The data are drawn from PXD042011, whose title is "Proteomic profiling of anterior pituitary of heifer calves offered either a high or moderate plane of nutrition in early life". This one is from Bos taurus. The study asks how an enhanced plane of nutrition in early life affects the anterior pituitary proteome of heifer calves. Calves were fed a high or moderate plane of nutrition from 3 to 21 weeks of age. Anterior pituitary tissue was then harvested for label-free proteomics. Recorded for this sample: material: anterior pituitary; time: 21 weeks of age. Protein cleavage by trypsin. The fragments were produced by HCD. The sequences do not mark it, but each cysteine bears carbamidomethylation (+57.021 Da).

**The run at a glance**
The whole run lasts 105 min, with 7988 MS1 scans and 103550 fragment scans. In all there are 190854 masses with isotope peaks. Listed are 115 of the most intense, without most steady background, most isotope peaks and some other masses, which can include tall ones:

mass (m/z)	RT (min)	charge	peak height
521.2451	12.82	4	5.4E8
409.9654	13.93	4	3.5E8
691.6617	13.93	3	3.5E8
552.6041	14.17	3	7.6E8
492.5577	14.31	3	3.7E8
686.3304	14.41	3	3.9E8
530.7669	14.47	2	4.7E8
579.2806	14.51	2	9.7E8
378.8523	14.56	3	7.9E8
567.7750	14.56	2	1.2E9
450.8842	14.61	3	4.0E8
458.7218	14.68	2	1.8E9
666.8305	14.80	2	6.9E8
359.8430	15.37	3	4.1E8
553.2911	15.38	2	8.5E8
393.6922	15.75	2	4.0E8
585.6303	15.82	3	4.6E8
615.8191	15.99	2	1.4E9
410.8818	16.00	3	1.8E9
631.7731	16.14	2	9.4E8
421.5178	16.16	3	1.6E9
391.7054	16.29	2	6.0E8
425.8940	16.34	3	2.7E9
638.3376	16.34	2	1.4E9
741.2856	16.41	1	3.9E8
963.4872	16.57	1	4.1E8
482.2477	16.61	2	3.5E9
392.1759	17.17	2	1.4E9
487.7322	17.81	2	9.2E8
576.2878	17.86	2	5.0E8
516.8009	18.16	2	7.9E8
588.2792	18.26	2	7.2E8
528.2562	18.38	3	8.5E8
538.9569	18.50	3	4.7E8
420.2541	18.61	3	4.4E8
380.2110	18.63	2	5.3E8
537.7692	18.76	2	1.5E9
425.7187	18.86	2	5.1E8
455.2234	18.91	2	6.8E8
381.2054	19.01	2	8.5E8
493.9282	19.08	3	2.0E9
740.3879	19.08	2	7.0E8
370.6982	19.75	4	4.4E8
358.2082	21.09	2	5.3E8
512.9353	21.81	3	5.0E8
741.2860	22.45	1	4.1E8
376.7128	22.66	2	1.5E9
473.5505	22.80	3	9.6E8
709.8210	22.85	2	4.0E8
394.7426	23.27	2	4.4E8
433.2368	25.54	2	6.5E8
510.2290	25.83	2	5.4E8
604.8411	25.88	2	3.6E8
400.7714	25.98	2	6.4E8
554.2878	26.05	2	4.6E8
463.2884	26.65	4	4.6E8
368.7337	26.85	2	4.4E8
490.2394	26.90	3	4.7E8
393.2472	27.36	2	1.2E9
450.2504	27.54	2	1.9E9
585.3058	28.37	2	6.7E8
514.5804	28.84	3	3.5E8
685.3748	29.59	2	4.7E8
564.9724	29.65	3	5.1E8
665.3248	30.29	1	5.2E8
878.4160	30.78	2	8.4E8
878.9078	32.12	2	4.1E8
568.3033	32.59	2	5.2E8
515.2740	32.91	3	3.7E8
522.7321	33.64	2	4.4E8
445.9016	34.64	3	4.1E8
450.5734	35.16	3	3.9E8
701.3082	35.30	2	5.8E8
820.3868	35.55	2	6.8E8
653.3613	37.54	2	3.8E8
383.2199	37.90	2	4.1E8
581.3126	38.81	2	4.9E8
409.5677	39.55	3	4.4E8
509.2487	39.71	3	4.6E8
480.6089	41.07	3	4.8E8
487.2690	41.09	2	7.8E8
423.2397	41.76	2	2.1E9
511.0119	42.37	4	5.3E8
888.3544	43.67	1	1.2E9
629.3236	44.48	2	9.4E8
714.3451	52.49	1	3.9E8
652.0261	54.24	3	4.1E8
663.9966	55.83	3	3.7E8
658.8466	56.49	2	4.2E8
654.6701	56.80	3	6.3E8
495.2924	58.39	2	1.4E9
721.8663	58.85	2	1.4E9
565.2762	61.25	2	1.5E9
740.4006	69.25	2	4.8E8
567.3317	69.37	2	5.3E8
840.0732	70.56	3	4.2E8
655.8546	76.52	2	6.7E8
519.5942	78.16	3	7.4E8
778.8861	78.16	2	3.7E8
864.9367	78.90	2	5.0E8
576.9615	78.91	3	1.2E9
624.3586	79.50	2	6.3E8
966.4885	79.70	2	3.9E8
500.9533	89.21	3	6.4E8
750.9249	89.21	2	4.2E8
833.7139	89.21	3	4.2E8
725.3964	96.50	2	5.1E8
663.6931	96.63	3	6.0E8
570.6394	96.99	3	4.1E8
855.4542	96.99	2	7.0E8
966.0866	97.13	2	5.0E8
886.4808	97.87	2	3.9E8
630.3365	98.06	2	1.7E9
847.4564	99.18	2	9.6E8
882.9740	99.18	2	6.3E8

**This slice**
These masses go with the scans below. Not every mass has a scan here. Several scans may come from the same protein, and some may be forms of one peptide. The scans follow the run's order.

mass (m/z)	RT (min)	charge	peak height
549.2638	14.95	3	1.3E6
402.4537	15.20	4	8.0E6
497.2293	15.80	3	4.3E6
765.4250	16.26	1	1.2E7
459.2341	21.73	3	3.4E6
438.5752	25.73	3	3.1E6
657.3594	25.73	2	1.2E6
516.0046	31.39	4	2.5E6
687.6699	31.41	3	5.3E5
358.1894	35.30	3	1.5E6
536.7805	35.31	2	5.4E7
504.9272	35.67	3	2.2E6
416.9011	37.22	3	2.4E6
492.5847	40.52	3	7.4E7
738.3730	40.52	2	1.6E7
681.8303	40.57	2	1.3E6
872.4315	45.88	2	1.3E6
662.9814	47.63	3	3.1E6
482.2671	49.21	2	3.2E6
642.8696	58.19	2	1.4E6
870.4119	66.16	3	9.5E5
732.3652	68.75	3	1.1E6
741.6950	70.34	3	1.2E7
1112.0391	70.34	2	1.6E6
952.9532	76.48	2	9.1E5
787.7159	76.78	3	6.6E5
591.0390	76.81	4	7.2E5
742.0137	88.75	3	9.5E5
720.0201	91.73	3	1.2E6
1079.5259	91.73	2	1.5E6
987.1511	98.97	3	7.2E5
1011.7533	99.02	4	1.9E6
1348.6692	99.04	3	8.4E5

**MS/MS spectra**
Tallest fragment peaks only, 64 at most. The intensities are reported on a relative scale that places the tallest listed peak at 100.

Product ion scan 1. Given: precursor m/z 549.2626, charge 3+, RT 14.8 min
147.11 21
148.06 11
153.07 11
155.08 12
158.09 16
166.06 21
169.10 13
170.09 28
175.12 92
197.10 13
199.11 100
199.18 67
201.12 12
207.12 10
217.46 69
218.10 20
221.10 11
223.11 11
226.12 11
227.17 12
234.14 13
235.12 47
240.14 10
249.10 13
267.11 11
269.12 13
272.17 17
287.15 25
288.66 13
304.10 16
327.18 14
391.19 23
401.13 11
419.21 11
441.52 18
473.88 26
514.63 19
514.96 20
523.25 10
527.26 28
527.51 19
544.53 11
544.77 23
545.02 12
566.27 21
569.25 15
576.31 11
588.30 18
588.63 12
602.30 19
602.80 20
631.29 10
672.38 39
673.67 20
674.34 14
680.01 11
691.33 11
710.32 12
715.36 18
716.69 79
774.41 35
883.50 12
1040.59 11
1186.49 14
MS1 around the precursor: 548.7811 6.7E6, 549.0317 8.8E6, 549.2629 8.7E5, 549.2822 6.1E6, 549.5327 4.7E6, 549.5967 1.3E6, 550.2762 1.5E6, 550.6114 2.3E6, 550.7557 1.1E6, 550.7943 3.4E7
Potential peptides:
* LIPHNGYCDGKSER - 0.90
Protein: Retinol-binding protein 4 (RBP4, P18902)
Explained peaks: y1-NH3 = 158.09, y1 = 175.12, a2 = 199.18, b2 = 227.17, y5++ = 288.66, y3 = 391.19, y12+++ = 473.88, y5 = 576.31, y6 = 691.33, y12++ = 710.32

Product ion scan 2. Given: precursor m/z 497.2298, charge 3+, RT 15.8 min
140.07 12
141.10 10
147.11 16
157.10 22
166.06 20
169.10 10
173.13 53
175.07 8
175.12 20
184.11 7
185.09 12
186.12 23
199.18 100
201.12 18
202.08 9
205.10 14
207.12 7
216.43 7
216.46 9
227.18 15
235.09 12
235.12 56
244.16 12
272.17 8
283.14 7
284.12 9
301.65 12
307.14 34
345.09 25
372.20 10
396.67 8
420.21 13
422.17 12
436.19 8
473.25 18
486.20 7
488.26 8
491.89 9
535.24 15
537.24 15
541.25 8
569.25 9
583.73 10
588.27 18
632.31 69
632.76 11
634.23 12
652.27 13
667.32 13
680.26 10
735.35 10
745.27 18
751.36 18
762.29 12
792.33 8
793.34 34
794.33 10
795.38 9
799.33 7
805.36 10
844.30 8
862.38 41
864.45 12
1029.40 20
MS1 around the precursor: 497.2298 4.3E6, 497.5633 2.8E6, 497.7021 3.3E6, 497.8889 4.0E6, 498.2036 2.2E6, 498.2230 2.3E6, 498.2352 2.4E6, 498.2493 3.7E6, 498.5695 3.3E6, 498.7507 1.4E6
Relative to scan 1, the neutral mass is about 156.10 Da lighter. The peaks in common include scan 1's b2. Shifted by that mass: that scan's y3 to 235.09 (y2 here), y5 to 420.21 (y4 here), y6 to 535.24 (y5 here).
Potential peptides:
* LIPHNGYCDGKSE - 0.85
Protein: Retinol-binding protein 4 (RBP4, P18902)
Explained peaks: a2 = 199.18, b2 = 227.18, y2 = 235.09, y4 = 420.21, y5 = 535.24, y10++ = 583.73, y9 = 1029.40

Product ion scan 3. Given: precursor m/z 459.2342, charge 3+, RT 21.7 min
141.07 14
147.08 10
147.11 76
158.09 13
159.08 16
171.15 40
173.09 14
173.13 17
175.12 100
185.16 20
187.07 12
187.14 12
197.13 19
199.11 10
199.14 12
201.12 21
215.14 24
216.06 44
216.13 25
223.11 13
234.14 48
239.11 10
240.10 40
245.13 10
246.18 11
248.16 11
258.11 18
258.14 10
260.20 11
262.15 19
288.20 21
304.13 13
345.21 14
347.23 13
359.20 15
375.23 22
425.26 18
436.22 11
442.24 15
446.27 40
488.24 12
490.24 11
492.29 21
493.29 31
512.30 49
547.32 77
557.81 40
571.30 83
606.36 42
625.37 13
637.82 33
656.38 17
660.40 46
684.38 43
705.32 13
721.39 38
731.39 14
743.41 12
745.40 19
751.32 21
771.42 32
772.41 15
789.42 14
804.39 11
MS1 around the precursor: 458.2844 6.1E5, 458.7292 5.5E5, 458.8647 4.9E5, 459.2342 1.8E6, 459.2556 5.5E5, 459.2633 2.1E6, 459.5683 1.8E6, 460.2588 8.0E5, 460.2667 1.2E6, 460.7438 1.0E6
Potential peptides:
* TCGRFEISHIR - 0.99
Protein: PGM2 protein (PGM2, A6QQ11)
Explained peaks: y1-NH3 = 158.09, y1 = 175.12, y2 = 288.20, y3 = 425.26, y7-H2O++ = 442.24, int. GRFE = 490.24, y4 = 512.30, y9++ = 557.81, y5 = 625.37, y10++ = 637.82, b6 = 751.32

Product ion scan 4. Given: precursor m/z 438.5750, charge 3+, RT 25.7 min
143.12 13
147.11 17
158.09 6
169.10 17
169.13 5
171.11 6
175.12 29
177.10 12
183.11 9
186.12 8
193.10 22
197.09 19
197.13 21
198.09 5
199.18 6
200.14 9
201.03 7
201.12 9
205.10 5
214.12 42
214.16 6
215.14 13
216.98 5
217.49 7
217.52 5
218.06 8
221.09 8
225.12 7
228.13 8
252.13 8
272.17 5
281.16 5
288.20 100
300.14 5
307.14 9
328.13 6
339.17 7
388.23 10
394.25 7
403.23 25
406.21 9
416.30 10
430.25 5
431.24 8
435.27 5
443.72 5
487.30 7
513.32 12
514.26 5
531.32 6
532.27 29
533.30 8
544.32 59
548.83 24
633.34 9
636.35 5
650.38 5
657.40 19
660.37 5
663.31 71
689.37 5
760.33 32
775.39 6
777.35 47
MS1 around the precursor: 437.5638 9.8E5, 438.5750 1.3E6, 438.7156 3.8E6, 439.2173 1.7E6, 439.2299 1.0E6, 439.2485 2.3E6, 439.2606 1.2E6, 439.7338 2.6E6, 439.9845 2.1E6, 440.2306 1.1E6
Potential peptides:
* GCAGVITLNRPR - 0.90
Protein: 3-hydroxyisobutyryl-CoA hydrolase, mitochondrial (HIBCH, Q2HJ73)
Explained peaks: y1-NH3 = 158.09, y1 = 175.12, b2 = 218.06, y2 = 272.17, y7++ = 435.27, y9++ = 513.32, y10++ = 548.83
Looks chimeric with: VNMEDLR (2+, m/z 438.72): b2 = 214.12, y2 = 288.20, y3 = 403.23, y4 = 532.27, y5 = 663.31, y6 = 777.35

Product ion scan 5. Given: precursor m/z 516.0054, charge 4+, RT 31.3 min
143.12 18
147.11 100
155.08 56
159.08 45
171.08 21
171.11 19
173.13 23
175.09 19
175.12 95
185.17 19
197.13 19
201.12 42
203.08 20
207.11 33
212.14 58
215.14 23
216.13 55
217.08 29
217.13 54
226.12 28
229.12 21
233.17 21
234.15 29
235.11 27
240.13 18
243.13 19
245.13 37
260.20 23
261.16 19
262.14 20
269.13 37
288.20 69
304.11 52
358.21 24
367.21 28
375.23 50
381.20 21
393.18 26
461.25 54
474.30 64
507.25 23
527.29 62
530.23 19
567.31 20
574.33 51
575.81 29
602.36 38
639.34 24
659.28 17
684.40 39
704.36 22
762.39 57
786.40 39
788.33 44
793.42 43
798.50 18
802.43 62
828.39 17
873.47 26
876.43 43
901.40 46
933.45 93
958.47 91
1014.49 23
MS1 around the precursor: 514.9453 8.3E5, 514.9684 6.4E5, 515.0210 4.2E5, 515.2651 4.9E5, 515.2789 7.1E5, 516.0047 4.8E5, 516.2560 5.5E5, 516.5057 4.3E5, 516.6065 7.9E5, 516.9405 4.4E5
Potential peptides:
* SKTDQDKPFILEEHMDK - 0.90
Protein: 3-hydroxyisobutyryl-CoA hydrolase, mitochondrial (HIBCH, Q2HJ73)
Explained peaks: y1 = 147.11, b2 = 216.13, y2 = 262.14, y3 = 393.18, y4 = 530.23, y5 = 659.28, y6 = 788.33, y7 = 901.40, y8 = 1014.49

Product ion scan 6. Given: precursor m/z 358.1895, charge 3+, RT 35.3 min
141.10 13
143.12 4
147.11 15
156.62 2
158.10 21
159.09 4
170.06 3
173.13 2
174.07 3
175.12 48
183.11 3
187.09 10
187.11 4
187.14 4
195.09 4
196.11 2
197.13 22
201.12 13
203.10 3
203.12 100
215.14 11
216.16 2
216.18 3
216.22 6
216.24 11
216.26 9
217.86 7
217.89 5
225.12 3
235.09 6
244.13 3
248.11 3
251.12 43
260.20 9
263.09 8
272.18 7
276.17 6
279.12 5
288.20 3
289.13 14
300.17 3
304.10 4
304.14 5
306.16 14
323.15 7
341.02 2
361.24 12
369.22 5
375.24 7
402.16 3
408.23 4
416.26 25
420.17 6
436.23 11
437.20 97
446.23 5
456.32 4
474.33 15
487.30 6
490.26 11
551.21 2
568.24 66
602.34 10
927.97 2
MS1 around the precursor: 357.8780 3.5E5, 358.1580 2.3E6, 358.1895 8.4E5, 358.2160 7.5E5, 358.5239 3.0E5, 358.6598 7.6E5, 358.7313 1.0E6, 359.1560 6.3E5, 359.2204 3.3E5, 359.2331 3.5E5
Potential peptides:
* HGAGLFDVTR - 0.90
Protein: Tripeptidyl-peptidase 1 (TPP1, Q0V8B6)
Explained peaks: y1 = 175.12, b2 = 195.09, b3-H2O = 248.11, y2 = 276.17, b4 = 323.15, y3 = 375.24, a5 = 408.23, b5 = 436.23, y4 = 490.26

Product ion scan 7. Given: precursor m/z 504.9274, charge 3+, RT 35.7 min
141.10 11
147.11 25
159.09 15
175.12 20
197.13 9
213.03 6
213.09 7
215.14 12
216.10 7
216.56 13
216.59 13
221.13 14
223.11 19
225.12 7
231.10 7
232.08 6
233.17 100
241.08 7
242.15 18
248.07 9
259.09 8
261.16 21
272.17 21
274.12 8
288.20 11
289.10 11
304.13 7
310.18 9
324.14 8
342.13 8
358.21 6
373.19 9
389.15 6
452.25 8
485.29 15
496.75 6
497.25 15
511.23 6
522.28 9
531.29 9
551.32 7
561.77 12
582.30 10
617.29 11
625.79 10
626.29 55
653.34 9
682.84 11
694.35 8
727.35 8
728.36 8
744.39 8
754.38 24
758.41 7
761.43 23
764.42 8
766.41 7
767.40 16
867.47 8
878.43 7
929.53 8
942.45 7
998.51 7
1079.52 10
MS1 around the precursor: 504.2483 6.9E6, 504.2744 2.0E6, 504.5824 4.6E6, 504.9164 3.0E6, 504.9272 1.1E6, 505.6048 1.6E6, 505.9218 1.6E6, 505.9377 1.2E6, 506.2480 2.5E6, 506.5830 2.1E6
Potential peptides:
* LCAGIMITASHNPK - 0.99
Protein: PGM2 protein (PGM2, A6QQ11)
Explained peaks: y1 = 147.11, int. AGI = 242.15, b2 = 274.12, int. CAG = 289.10, y3 = 358.21, int. AGIM = 373.19, b5-H2O = 497.25, y5 = 582.30, y6 = 653.34, y7 = 754.38, y8 = 867.47, y9 = 998.51

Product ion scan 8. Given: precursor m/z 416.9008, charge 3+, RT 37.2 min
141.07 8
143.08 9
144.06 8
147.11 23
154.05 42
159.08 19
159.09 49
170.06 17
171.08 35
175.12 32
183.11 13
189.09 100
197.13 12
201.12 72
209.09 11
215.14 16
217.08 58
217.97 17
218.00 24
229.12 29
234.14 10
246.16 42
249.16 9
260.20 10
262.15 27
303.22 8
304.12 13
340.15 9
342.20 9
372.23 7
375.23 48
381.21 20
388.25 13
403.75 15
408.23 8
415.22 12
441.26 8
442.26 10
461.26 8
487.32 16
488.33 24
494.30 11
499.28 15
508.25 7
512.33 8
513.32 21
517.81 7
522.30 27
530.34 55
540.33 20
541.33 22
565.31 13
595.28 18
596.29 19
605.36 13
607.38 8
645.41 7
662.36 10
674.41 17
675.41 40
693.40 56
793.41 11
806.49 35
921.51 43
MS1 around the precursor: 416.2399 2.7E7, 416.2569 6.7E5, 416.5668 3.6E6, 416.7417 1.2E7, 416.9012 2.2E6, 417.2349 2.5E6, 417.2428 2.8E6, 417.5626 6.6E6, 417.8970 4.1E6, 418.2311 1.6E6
Potential peptides:
* QRGVVISFDAR as its M+1 isotope - 0.75
Protein: PGM2 protein (PGM2, A6QQ11), if the peptide is right
Explained peaks: y1 = 175.12, y2 = 246.16, b5-NH3++ = 262.15, b4 = 441.26, y4 = 508.25, a5 = 512.33, b5 = 540.33, b5 isotope = 541.33, y5 = 595.28, y5 isotope = 596.29

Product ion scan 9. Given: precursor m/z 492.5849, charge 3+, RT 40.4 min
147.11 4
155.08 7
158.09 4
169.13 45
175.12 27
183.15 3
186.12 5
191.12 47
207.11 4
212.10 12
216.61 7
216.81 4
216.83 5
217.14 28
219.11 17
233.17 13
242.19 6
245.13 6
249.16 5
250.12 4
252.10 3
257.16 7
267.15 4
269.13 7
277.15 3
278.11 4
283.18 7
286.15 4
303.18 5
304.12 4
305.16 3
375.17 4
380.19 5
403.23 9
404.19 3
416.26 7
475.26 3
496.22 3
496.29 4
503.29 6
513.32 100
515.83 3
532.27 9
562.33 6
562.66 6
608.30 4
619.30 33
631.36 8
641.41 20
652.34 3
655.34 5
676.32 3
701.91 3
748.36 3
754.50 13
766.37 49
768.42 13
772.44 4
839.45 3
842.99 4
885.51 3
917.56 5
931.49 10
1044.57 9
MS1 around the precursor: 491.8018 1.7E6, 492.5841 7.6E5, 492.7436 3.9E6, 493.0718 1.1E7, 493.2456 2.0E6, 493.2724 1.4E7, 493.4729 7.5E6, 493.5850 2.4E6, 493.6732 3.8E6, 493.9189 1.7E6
Potential peptides:
* LFGGDFAHQASVAR - 0.90
Protein: Tripeptidyl-peptidase 1 (TPP1, Q0V8B6)
Explained peaks: y1-NH3 = 158.09, y1 = 175.12, a2 = 233.17, y5 = 503.29, y12++ = 608.30, y6 = 631.36, y7 = 768.42, y8 = 839.45

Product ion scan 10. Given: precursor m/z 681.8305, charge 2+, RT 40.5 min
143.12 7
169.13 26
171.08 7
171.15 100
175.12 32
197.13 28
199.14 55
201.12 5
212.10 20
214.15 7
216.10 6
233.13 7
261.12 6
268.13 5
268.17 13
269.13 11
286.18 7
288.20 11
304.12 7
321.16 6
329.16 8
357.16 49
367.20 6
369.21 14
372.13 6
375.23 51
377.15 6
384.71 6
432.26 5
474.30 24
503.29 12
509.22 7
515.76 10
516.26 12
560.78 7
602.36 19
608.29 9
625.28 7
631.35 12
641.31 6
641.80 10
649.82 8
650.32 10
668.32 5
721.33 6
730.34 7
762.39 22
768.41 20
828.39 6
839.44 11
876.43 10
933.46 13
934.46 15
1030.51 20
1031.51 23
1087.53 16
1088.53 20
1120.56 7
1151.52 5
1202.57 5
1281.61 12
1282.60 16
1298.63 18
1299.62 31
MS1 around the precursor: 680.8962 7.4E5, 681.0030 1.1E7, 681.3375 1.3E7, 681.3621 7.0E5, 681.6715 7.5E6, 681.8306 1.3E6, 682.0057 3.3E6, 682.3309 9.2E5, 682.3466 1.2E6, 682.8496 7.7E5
Compared with scan 9, this peptide measures about 113.09 Da lighter. The peaks in common include that scan's y1, y5, y6, y7, y8 and y12++.
Potential peptides:
* FGGDFAHQASVAR - 0.90
Protein: Tripeptidyl-peptidase 1 (TPP1, Q0V8B6)
Explained peaks: y1 = 175.12, b4 = 377.15, y7++ = 384.71, y4 = 432.26, y5 = 503.29, y12++ = 608.29, y6 = 631.35, y7 = 768.41, y8 = 839.44

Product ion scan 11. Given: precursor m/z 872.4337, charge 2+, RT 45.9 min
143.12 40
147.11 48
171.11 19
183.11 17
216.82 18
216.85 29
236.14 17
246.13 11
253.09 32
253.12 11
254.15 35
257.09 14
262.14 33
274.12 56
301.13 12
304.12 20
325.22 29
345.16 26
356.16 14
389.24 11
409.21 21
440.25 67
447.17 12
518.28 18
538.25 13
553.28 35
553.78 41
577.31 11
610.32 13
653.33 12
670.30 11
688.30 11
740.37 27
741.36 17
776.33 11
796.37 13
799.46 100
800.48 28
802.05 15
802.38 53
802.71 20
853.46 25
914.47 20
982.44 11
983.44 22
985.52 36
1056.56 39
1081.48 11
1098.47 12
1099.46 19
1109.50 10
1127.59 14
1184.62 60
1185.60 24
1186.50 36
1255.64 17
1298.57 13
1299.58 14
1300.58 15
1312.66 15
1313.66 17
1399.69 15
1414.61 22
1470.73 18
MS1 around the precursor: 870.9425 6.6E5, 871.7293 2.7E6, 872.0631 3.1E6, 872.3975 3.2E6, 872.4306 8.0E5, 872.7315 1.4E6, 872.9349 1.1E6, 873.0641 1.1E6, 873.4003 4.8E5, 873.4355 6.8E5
Potential peptides:
* LCASGAGAAADPAIEEIK - 0.99
Protein: Cytosolic Fe-S cluster assembly factor NUBP1 (NUBP1, Q24K00)
Explained peaks: y1 = 147.11, a2 = 246.13, b2 = 274.12, b3 = 345.16, y3 = 389.24, y4 = 518.28, b8-H2O = 670.30, b8 = 688.30, y7 = 799.46, y8 = 914.47, y9 = 985.52, y10 = 1056.56, y11 = 1127.59, y12 = 1184.62, y13 = 1255.64, y14 = 1312.66, y14 isotope = 1313.66, y15 = 1399.69, y16 = 1470.73

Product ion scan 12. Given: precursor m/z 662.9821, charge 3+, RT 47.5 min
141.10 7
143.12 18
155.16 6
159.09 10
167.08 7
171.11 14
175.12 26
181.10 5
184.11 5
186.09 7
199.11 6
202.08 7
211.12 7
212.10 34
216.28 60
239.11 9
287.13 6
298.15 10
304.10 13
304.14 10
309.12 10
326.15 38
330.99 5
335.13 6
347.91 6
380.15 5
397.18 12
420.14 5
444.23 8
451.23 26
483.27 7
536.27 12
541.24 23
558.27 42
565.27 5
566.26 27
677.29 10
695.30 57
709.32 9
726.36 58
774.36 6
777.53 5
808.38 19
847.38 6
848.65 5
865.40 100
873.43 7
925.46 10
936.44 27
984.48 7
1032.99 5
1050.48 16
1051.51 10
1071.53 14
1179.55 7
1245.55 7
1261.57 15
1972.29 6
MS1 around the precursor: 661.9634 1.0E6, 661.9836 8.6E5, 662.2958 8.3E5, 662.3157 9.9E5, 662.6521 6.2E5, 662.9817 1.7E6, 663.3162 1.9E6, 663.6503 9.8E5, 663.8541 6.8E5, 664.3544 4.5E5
Potential peptides:
* KWENPAPNNAGLEDFER - 0.99
Protein: cAMP-dependent protein kinase catalytic subunit beta (PRKACB, P05131)
Explained peaks: int. GL-CO = 143.12, W immonium = 159.09, int. GL = 171.11, y1 = 175.12, int. NP-CO = 184.11, int. NA = 186.09, int. NP = 212.10, y2-NH3 = 287.13, b2-NH3 = 298.15, int. PNN = 326.15, int. APNN = 397.18, b3 = 444.23, y3 = 451.23, b4-NH3 = 541.24, b4 = 558.27, int. PAPNNA = 565.27, y4 = 566.26, y5-H2O = 677.29, y5 = 695.30, b6-NH3 = 709.32, b6 = 726.36, y6 = 808.38, y7 = 865.40, y8 = 936.44, y9 = 1050.48, b9 = 1051.51, b11 = 1179.55, y11 = 1261.57

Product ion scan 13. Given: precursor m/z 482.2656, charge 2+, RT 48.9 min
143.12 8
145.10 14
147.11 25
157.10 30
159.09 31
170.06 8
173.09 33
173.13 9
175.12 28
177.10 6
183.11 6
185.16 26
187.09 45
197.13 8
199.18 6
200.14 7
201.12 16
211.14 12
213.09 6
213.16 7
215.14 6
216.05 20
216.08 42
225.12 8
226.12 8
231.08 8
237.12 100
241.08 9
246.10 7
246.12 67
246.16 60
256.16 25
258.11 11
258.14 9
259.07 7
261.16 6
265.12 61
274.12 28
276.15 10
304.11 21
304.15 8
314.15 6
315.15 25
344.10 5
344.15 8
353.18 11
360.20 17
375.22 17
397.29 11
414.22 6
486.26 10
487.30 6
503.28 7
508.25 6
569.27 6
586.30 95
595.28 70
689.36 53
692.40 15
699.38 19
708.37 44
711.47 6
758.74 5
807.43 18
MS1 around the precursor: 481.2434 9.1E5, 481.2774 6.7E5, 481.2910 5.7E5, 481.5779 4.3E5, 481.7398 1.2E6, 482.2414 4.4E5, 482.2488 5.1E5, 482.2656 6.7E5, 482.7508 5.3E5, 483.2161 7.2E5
Potential peptides:
* GVVISFDAR - 0.99
Protein: PGM2 protein (PGM2, A6QQ11)
Explained peaks: b2 = 157.10, y1 = 175.12, y2 = 246.16, b3 = 256.16, y3-NH3 = 344.15, y4 = 508.25, y5 = 595.28, y6 = 708.37, y7 = 807.43

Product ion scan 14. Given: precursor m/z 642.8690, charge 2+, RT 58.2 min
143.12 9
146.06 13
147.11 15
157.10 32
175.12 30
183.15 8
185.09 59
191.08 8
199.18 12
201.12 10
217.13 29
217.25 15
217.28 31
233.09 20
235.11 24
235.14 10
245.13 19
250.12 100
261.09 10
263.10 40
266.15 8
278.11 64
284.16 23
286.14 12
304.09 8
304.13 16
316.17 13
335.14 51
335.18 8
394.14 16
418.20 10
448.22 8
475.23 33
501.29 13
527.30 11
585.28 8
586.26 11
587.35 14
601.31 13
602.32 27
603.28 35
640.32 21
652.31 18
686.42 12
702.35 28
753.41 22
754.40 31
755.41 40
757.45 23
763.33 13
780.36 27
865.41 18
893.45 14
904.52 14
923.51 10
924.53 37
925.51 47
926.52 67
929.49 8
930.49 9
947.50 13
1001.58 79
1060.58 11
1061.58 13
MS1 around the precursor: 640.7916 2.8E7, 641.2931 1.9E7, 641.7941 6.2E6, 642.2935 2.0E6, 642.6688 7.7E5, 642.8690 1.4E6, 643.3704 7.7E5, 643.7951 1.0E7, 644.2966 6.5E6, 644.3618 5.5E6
Potential peptides:
* SPVPFAVANGVVK - 0.99
Protein: SEC23-interacting protein (SEC23IP, A0AAA9TNE8)
Explained peaks: y1 = 147.11, a2 = 157.10, b2 = 185.09, b3-H2O = 266.15, b3 = 284.16, y10++ = 501.29, y6 = 587.35, y7 = 686.42, y8 = 757.45, y9 = 904.52, y10 = 1001.58

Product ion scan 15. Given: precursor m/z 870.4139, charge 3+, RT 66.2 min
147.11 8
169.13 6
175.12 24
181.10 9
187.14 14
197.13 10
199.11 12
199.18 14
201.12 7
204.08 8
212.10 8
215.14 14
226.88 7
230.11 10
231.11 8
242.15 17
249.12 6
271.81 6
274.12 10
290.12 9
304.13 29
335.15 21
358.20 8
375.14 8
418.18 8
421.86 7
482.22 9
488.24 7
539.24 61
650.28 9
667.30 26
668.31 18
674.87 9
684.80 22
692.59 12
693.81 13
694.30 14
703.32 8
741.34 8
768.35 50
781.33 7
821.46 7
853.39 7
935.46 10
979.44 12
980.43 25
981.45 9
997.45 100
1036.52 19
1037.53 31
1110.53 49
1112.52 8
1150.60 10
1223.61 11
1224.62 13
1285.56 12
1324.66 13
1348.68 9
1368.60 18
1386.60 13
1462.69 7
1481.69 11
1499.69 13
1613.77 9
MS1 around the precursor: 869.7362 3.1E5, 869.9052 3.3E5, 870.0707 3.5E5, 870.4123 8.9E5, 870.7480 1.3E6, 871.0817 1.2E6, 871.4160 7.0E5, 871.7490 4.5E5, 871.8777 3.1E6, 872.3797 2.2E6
Potential peptides:
* AAM[Oxidation]GAGISHMNDLTIIQTTQGFCR - 0.85
* AAMGAGISHM[Oxidation]NDLTIIQTTQGFCR - 0.10
Protein: PGM2 protein (PGM2, A6QQ11)
Explained peaks (top candidate): y1 = 175.12, int. LT-CO = 187.14, int. LT-H2O = 197.13, int. IS = 201.12, int. QT-H2O = 212.10, int. LT = 215.14, int. QT = 230.11, int. IQ = 242.15, b3 = 290.12, y2 = 335.15, b5 = 418.18, y3 = 482.22, y4 = 539.24, y5-NH3 = 650.28, y5 = 667.30, b14-H2O++ = 684.80, b14++ = 693.81, b15-H2O++ = 741.34, y6 = 768.35, y8-H2O = 979.44, y8-NH3 = 980.43, y8 = 997.45, y9 = 1110.53, y10 = 1223.61, y10 isotope = 1224.62, b13 = 1285.56, y11 = 1324.66, b14-H2O = 1368.60, b14 = 1386.60, b15-H2O = 1481.69, b15 = 1499.69

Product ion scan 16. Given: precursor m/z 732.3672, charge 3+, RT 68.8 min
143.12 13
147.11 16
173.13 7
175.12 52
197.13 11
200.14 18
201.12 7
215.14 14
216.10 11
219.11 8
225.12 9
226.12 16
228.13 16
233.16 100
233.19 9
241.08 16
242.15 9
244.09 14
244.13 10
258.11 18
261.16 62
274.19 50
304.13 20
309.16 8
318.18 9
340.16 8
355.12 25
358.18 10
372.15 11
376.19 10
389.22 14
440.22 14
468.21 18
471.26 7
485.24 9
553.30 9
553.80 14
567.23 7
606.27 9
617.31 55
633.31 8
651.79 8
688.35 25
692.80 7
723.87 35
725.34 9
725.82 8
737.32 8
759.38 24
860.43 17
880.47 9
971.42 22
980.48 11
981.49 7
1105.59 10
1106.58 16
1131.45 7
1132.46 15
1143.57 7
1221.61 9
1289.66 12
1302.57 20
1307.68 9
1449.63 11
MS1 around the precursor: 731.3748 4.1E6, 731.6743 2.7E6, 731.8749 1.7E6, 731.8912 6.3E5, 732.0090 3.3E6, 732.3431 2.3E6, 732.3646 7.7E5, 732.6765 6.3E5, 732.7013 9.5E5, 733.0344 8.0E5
Potential peptides:
* AATNIVYKIDDMTAAPMDVR - 0.99
Protein: Replication protein A 32 kDa subunit (RPA2, F6RU89)
Explained peaks: y1 = 175.12, b3-H2O = 226.12, b3 = 244.13, y2 = 274.19, int. MTA = 304.13, y5++ = 309.16, b4-H2O = 340.16, b4 = 358.18, y3 = 389.22, b5 = 471.26, b6-NH3 = 553.30, y5 = 617.31, y6 = 688.35, y7 = 759.38, y8 = 860.43
Looks chimeric with: FIQENIFGICPHMTEDNK (3+, m/z 731.68): y1 = 147.11, y2 = 261.16, y3 = 376.19, y5 = 606.27, y6 = 737.32, y8 = 971.42, y9 = 1131.45

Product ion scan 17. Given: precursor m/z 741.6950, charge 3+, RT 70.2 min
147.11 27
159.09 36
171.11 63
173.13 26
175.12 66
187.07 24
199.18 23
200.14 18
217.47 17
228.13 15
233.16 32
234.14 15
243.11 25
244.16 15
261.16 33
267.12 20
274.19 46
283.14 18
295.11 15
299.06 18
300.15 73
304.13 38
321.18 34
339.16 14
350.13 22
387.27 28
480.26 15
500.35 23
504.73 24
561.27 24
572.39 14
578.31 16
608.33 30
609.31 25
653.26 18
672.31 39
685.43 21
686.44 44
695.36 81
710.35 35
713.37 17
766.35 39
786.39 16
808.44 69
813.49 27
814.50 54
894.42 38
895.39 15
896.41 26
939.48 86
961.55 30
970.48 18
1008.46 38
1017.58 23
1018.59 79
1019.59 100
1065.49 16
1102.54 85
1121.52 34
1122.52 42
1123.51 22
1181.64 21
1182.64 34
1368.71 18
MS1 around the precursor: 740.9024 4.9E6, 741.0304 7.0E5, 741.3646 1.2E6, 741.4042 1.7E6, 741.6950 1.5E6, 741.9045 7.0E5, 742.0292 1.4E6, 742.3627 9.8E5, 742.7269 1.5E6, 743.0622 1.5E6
Potential peptides:
* NQDHSALQNLYMLSSTVSSK - 0.99
Protein: PGM2 protein (PGM2, A6QQ11)
Explained peaks: y1 = 147.11, y2 = 234.14, b2 = 243.11, y3 = 321.18, b9++ = 504.73, b10++ = 561.27, y6 = 608.33, b6 = 653.26, y7 = 695.36, b7 = 766.35, y8 = 808.44, y9 = 939.48, b9 = 1008.46, y10 = 1102.54, b10 = 1121.52, b10 isotope = 1122.52
Looks chimeric with: LGEYGFQNALIVR (2+, m/z 740.40): b2 = 171.11, y1 = 175.12, y2 = 274.19, b3 = 300.15, y3 = 387.27, y4 = 500.35, y7 = 813.49, y9 = 1017.58

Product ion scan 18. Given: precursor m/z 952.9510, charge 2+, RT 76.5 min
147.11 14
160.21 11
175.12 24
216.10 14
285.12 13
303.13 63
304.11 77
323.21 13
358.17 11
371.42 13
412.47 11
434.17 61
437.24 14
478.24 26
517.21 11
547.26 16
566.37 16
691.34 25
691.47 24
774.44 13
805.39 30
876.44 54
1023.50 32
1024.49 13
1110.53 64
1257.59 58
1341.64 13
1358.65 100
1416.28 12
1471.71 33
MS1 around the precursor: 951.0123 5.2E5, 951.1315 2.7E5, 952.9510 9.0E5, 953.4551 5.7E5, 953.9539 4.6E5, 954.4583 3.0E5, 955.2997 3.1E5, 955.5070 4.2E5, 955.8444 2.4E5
Potential peptides:
* SSQMITFSFANGGVATMR - 0.99
Protein: PGM2 protein (PGM2, A6QQ11)
Explained peaks: y1 = 175.12, int. SQ = 216.10, b3-H2O = 285.12, b3 = 303.13, b4 = 434.17, y4 = 478.24, b5 = 547.26, y7 = 691.34, y8 = 805.39, y9 = 876.44, y10 = 1023.50, y11 = 1110.53, y12 = 1257.59, y13-NH3 = 1341.64, y13 = 1358.65, y14 = 1471.71

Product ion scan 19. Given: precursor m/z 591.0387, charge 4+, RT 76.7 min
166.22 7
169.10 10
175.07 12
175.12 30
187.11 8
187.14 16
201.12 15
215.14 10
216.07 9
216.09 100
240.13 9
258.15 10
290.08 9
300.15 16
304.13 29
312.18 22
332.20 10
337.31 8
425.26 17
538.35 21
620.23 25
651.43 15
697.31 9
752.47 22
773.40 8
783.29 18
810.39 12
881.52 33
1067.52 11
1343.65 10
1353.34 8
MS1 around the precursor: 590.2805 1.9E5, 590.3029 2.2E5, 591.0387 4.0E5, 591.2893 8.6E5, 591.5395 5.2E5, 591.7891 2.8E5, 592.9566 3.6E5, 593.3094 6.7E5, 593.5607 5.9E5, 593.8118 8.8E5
Potential peptides:
* DSKCEYPAACNALETLLIHR - 0.90
Protein: Delta-1-pyrroline-5-carboxylate synthase (ALDH18A1, Q2KJH7)
Explained peaks: a2 = 175.07, y1 = 175.12, int. PAA = 240.13, y2 = 312.18, y3 = 425.26, y4 = 538.35, b5 = 620.23, y5 = 651.43, y6 = 752.47, b6 = 783.29, y7 = 881.52

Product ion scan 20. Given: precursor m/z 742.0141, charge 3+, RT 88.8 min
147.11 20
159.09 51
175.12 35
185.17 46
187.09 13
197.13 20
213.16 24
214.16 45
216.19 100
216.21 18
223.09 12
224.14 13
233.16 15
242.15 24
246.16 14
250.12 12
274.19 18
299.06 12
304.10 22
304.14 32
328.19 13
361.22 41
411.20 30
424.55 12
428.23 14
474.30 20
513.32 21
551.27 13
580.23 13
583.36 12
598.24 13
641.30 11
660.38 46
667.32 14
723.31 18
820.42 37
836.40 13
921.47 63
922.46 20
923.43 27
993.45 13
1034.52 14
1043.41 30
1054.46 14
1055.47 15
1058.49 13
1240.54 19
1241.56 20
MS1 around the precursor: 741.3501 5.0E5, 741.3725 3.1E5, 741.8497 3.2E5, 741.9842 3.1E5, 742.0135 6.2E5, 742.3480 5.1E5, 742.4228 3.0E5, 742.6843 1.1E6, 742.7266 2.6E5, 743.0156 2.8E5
Potential peptides:
* NCHSVTTQDFLTCWLSVR - 0.99
Protein: Tripeptidyl-peptidase 1 (TPP1, Q0V8B6)
Explained peaks: W immonium = 159.09, y1 = 175.12, y2 = 274.19, y3 = 361.22, y4 = 474.30, b5-H2O = 580.23, b5 = 598.24, y5 = 660.38, y6 = 820.42, y7 = 921.47, b9 = 1043.41

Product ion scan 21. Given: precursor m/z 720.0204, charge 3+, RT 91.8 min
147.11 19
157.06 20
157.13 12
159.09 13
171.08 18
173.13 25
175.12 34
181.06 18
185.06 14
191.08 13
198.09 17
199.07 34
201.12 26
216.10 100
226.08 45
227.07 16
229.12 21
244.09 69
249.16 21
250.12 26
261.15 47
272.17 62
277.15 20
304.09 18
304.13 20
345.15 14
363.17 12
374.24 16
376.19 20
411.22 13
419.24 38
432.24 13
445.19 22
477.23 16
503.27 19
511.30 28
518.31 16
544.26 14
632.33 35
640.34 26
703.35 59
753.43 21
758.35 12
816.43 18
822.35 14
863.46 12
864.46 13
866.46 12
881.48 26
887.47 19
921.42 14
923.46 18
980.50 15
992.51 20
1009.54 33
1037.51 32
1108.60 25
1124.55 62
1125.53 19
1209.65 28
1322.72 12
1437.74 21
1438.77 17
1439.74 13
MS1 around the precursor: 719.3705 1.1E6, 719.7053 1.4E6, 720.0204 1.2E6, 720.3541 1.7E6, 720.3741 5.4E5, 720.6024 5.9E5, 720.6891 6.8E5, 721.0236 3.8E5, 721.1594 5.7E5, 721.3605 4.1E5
Potential peptides:
* VTDEVVDYISGGGFSNVFPR - 0.99
Protein: Tripeptidyl-peptidase 1 (TPP1, Q0V8B6)
Explained peaks: a2 = 173.13, y1 = 175.12, b2 = 201.12, y2 = 272.17, y3 = 419.24, b4 = 445.19, y4 = 518.31, b5 = 544.26, b7 = 758.35, y7 = 866.46, b8 = 921.42, y8 = 923.46, y9 = 980.50, y10 = 1037.51, y11 = 1124.55

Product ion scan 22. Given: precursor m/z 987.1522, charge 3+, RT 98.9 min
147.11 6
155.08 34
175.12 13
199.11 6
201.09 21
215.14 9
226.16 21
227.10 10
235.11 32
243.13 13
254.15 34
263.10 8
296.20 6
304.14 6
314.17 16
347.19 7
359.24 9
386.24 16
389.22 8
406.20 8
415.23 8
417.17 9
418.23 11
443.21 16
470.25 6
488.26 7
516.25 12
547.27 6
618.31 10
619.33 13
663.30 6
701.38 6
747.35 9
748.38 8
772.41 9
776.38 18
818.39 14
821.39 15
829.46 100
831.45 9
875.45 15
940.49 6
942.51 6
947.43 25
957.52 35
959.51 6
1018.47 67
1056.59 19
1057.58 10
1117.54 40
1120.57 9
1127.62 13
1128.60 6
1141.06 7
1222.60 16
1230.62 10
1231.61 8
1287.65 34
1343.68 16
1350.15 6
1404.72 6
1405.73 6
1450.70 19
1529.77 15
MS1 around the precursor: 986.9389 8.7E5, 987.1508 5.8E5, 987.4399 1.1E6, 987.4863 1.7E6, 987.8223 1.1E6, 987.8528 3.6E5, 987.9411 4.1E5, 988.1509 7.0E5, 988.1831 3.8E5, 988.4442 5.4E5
Potential peptides:
* DFPGVYSTINAHQWSEAVQPIMEALR - 0.99
Protein: COP9 signalosome complex subunit 8 (COPS8, A0AAA9TH35)
Explained peaks: y1 = 175.12, a2 = 235.11, int. PGV = 254.15, b2 = 263.10, int. EAL = 314.17, y3 = 359.24, y7++ = 415.23, b4 = 417.17, y8-H2O++ = 470.25, b5 = 516.25, y5 = 619.33, y7 = 829.46, y8-NH3 = 940.49, y8 = 957.52, y9 = 1056.59, y10 = 1127.62, y20++ = 1141.06, y21++ = 1222.60, y12 = 1343.68, y13 = 1529.77

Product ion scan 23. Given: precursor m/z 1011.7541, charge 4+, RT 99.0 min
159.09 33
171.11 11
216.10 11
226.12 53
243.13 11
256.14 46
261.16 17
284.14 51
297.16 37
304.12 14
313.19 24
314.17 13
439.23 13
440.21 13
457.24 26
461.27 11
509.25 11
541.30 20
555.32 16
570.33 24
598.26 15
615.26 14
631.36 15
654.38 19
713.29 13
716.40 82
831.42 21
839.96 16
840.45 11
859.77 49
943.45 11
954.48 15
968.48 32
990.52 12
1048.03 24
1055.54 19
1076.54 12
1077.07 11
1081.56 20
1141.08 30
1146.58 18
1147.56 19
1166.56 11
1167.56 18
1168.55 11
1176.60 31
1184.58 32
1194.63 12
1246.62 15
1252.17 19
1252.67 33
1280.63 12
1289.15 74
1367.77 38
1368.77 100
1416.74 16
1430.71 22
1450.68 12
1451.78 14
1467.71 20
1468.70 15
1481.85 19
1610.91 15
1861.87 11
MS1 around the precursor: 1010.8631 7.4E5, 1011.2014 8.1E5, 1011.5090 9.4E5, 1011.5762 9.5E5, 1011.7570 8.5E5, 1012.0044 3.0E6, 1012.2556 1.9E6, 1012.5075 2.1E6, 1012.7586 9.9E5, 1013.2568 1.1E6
Potential peptides:
* GISQAIEENLEPWPQAWDDSVLNGSLLLHDPSASINK - 0.99
Protein: PGM2 protein (PGM2, A6QQ11)
Explained peaks: W immonium = 159.09, b2 = 171.11, int. SQ = 216.10, int. PQ = 226.12, int. IE = 243.13, int. PW-CO = 256.14, y2 = 261.16, int. PW = 284.14, int. PQA = 297.16, int. AIE = 314.17, b5-H2O = 439.23, b5-NH3 = 440.21, b5 = 457.24, y4 = 461.27, int. PWPQ = 509.25, b6 = 570.33, int. PQAWD = 598.26, y12++ = 654.38, int. PQAWDD = 713.29, y7 = 716.40, y8 = 831.42, y16++ = 839.96, y24+++ = 859.77, y9 = 968.48, y19++ = 990.52, y20++ = 1048.03, b10 = 1055.54, y10 = 1081.56, y21++ = 1141.08, b11-H2O = 1166.56, b11-NH3 = 1167.56, y22++ = 1176.60, b11 = 1184.58, y11 = 1194.63, y24-NH3++ = 1280.63, y24++ = 1289.15, y26++ = 1430.71, b13-NH3 = 1450.68, y14 = 1451.78, b13 = 1467.71
Looks chimeric with: VVNVELPIEANLVWQLGK (2+, m/z 1011.08): b3 = 313.19, b5 = 541.30, y5 = 631.36, y12 = 1367.77

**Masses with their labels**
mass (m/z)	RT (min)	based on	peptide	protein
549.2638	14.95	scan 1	LIPHNGYCDGKSER	RBP4
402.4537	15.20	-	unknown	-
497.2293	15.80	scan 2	LIPHNGYCDGKSE	RBP4
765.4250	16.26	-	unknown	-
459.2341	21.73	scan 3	TCGRFEISHIR	PGM2
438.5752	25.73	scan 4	GCAGVITLNRPR	HIBCH
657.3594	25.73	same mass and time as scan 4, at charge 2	GCAGVITLNRPR	HIBCH
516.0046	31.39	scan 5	SKTDQDKPFILEEHMDK	HIBCH
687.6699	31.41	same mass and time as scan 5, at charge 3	SKTDQDKPFILEEHMDK	HIBCH
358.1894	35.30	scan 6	HGAGLFDVTR	TPP1
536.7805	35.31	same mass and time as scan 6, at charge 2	HGAGLFDVTR	TPP1
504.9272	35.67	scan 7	LCAGIMITASHNPK	PGM2
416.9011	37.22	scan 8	QRGVVISFDAR as its M+1 isotope (uncertain)	PGM2, if the peptide is right
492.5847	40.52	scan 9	LFGGDFAHQASVAR	TPP1
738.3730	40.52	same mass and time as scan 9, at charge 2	LFGGDFAHQASVAR	TPP1
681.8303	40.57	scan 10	FGGDFAHQASVAR	TPP1
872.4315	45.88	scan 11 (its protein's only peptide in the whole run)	LCASGAGAAADPAIEEIK	NUBP1 (rests on one peptide)
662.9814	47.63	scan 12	KWENPAPNNAGLEDFER	PRKACB
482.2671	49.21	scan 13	GVVISFDAR	PGM2
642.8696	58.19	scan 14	SPVPFAVANGVVK	SEC23IP
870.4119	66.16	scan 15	AAM[Oxidation]GAGISHMNDLTIIQTTQGFCR (site uncertain)	PGM2
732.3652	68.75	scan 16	AATNIVYKIDDMTAAPMDVR	RPA2
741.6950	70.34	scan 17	NQDHSALQNLYMLSSTVSSK	PGM2
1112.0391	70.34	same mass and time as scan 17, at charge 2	NQDHSALQNLYMLSSTVSSK	PGM2
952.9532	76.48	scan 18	SSQMITFSFANGGVATMR	PGM2
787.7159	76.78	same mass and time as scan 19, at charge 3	DSKCEYPAACNALETLLIHR	ALDH18A1
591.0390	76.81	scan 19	DSKCEYPAACNALETLLIHR	ALDH18A1
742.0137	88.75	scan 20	NCHSVTTQDFLTCWLSVR	TPP1
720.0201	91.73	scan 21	VTDEVVDYISGGGFSNVFPR	TPP1
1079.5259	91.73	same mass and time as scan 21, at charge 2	VTDEVVDYISGGGFSNVFPR	TPP1
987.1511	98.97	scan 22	DFPGVYSTINAHQWSEAVQPIMEALR	COPS8
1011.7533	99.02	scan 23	GISQAIEENLEPWPQAWDDSVLNGSLLLHDPSASINK	PGM2
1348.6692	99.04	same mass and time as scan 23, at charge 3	GISQAIEENLEPWPQAWDDSVLNGSLLLHDPSASINK	PGM2

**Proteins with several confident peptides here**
- Scans 1 and 2: 2 peptides of Retinol-binding protein 4 (RBP4, P18902). These scans cover residues 167-180 of its 183 residues.
- Scans 3, 7, 13, 15, 17, 18 and 23: 7 peptides of PGM2 protein (PGM2, A6QQ11). These scans cover residues 79-102, 115-123, 171-184, 206-242, 378-397, 524-534 and 556-573 of its 627 residues. Scan 8 may belong here too.
- Scans 4 and 5: 2 peptides of 3-hydroxyisobutyryl-CoA hydrolase, mitochondrial (HIBCH, Q2HJ73). These scans cover residues 44-55 and 251-267 of its 386 residues.
- Scans 6, 9, 10, 20 and 21: 5 peptides of Tripeptidyl-peptidase 1 (TPP1, Q0V8B6). These scans cover residues 110-127, 246-259, 399-418 and 511-520 of its 563 residues.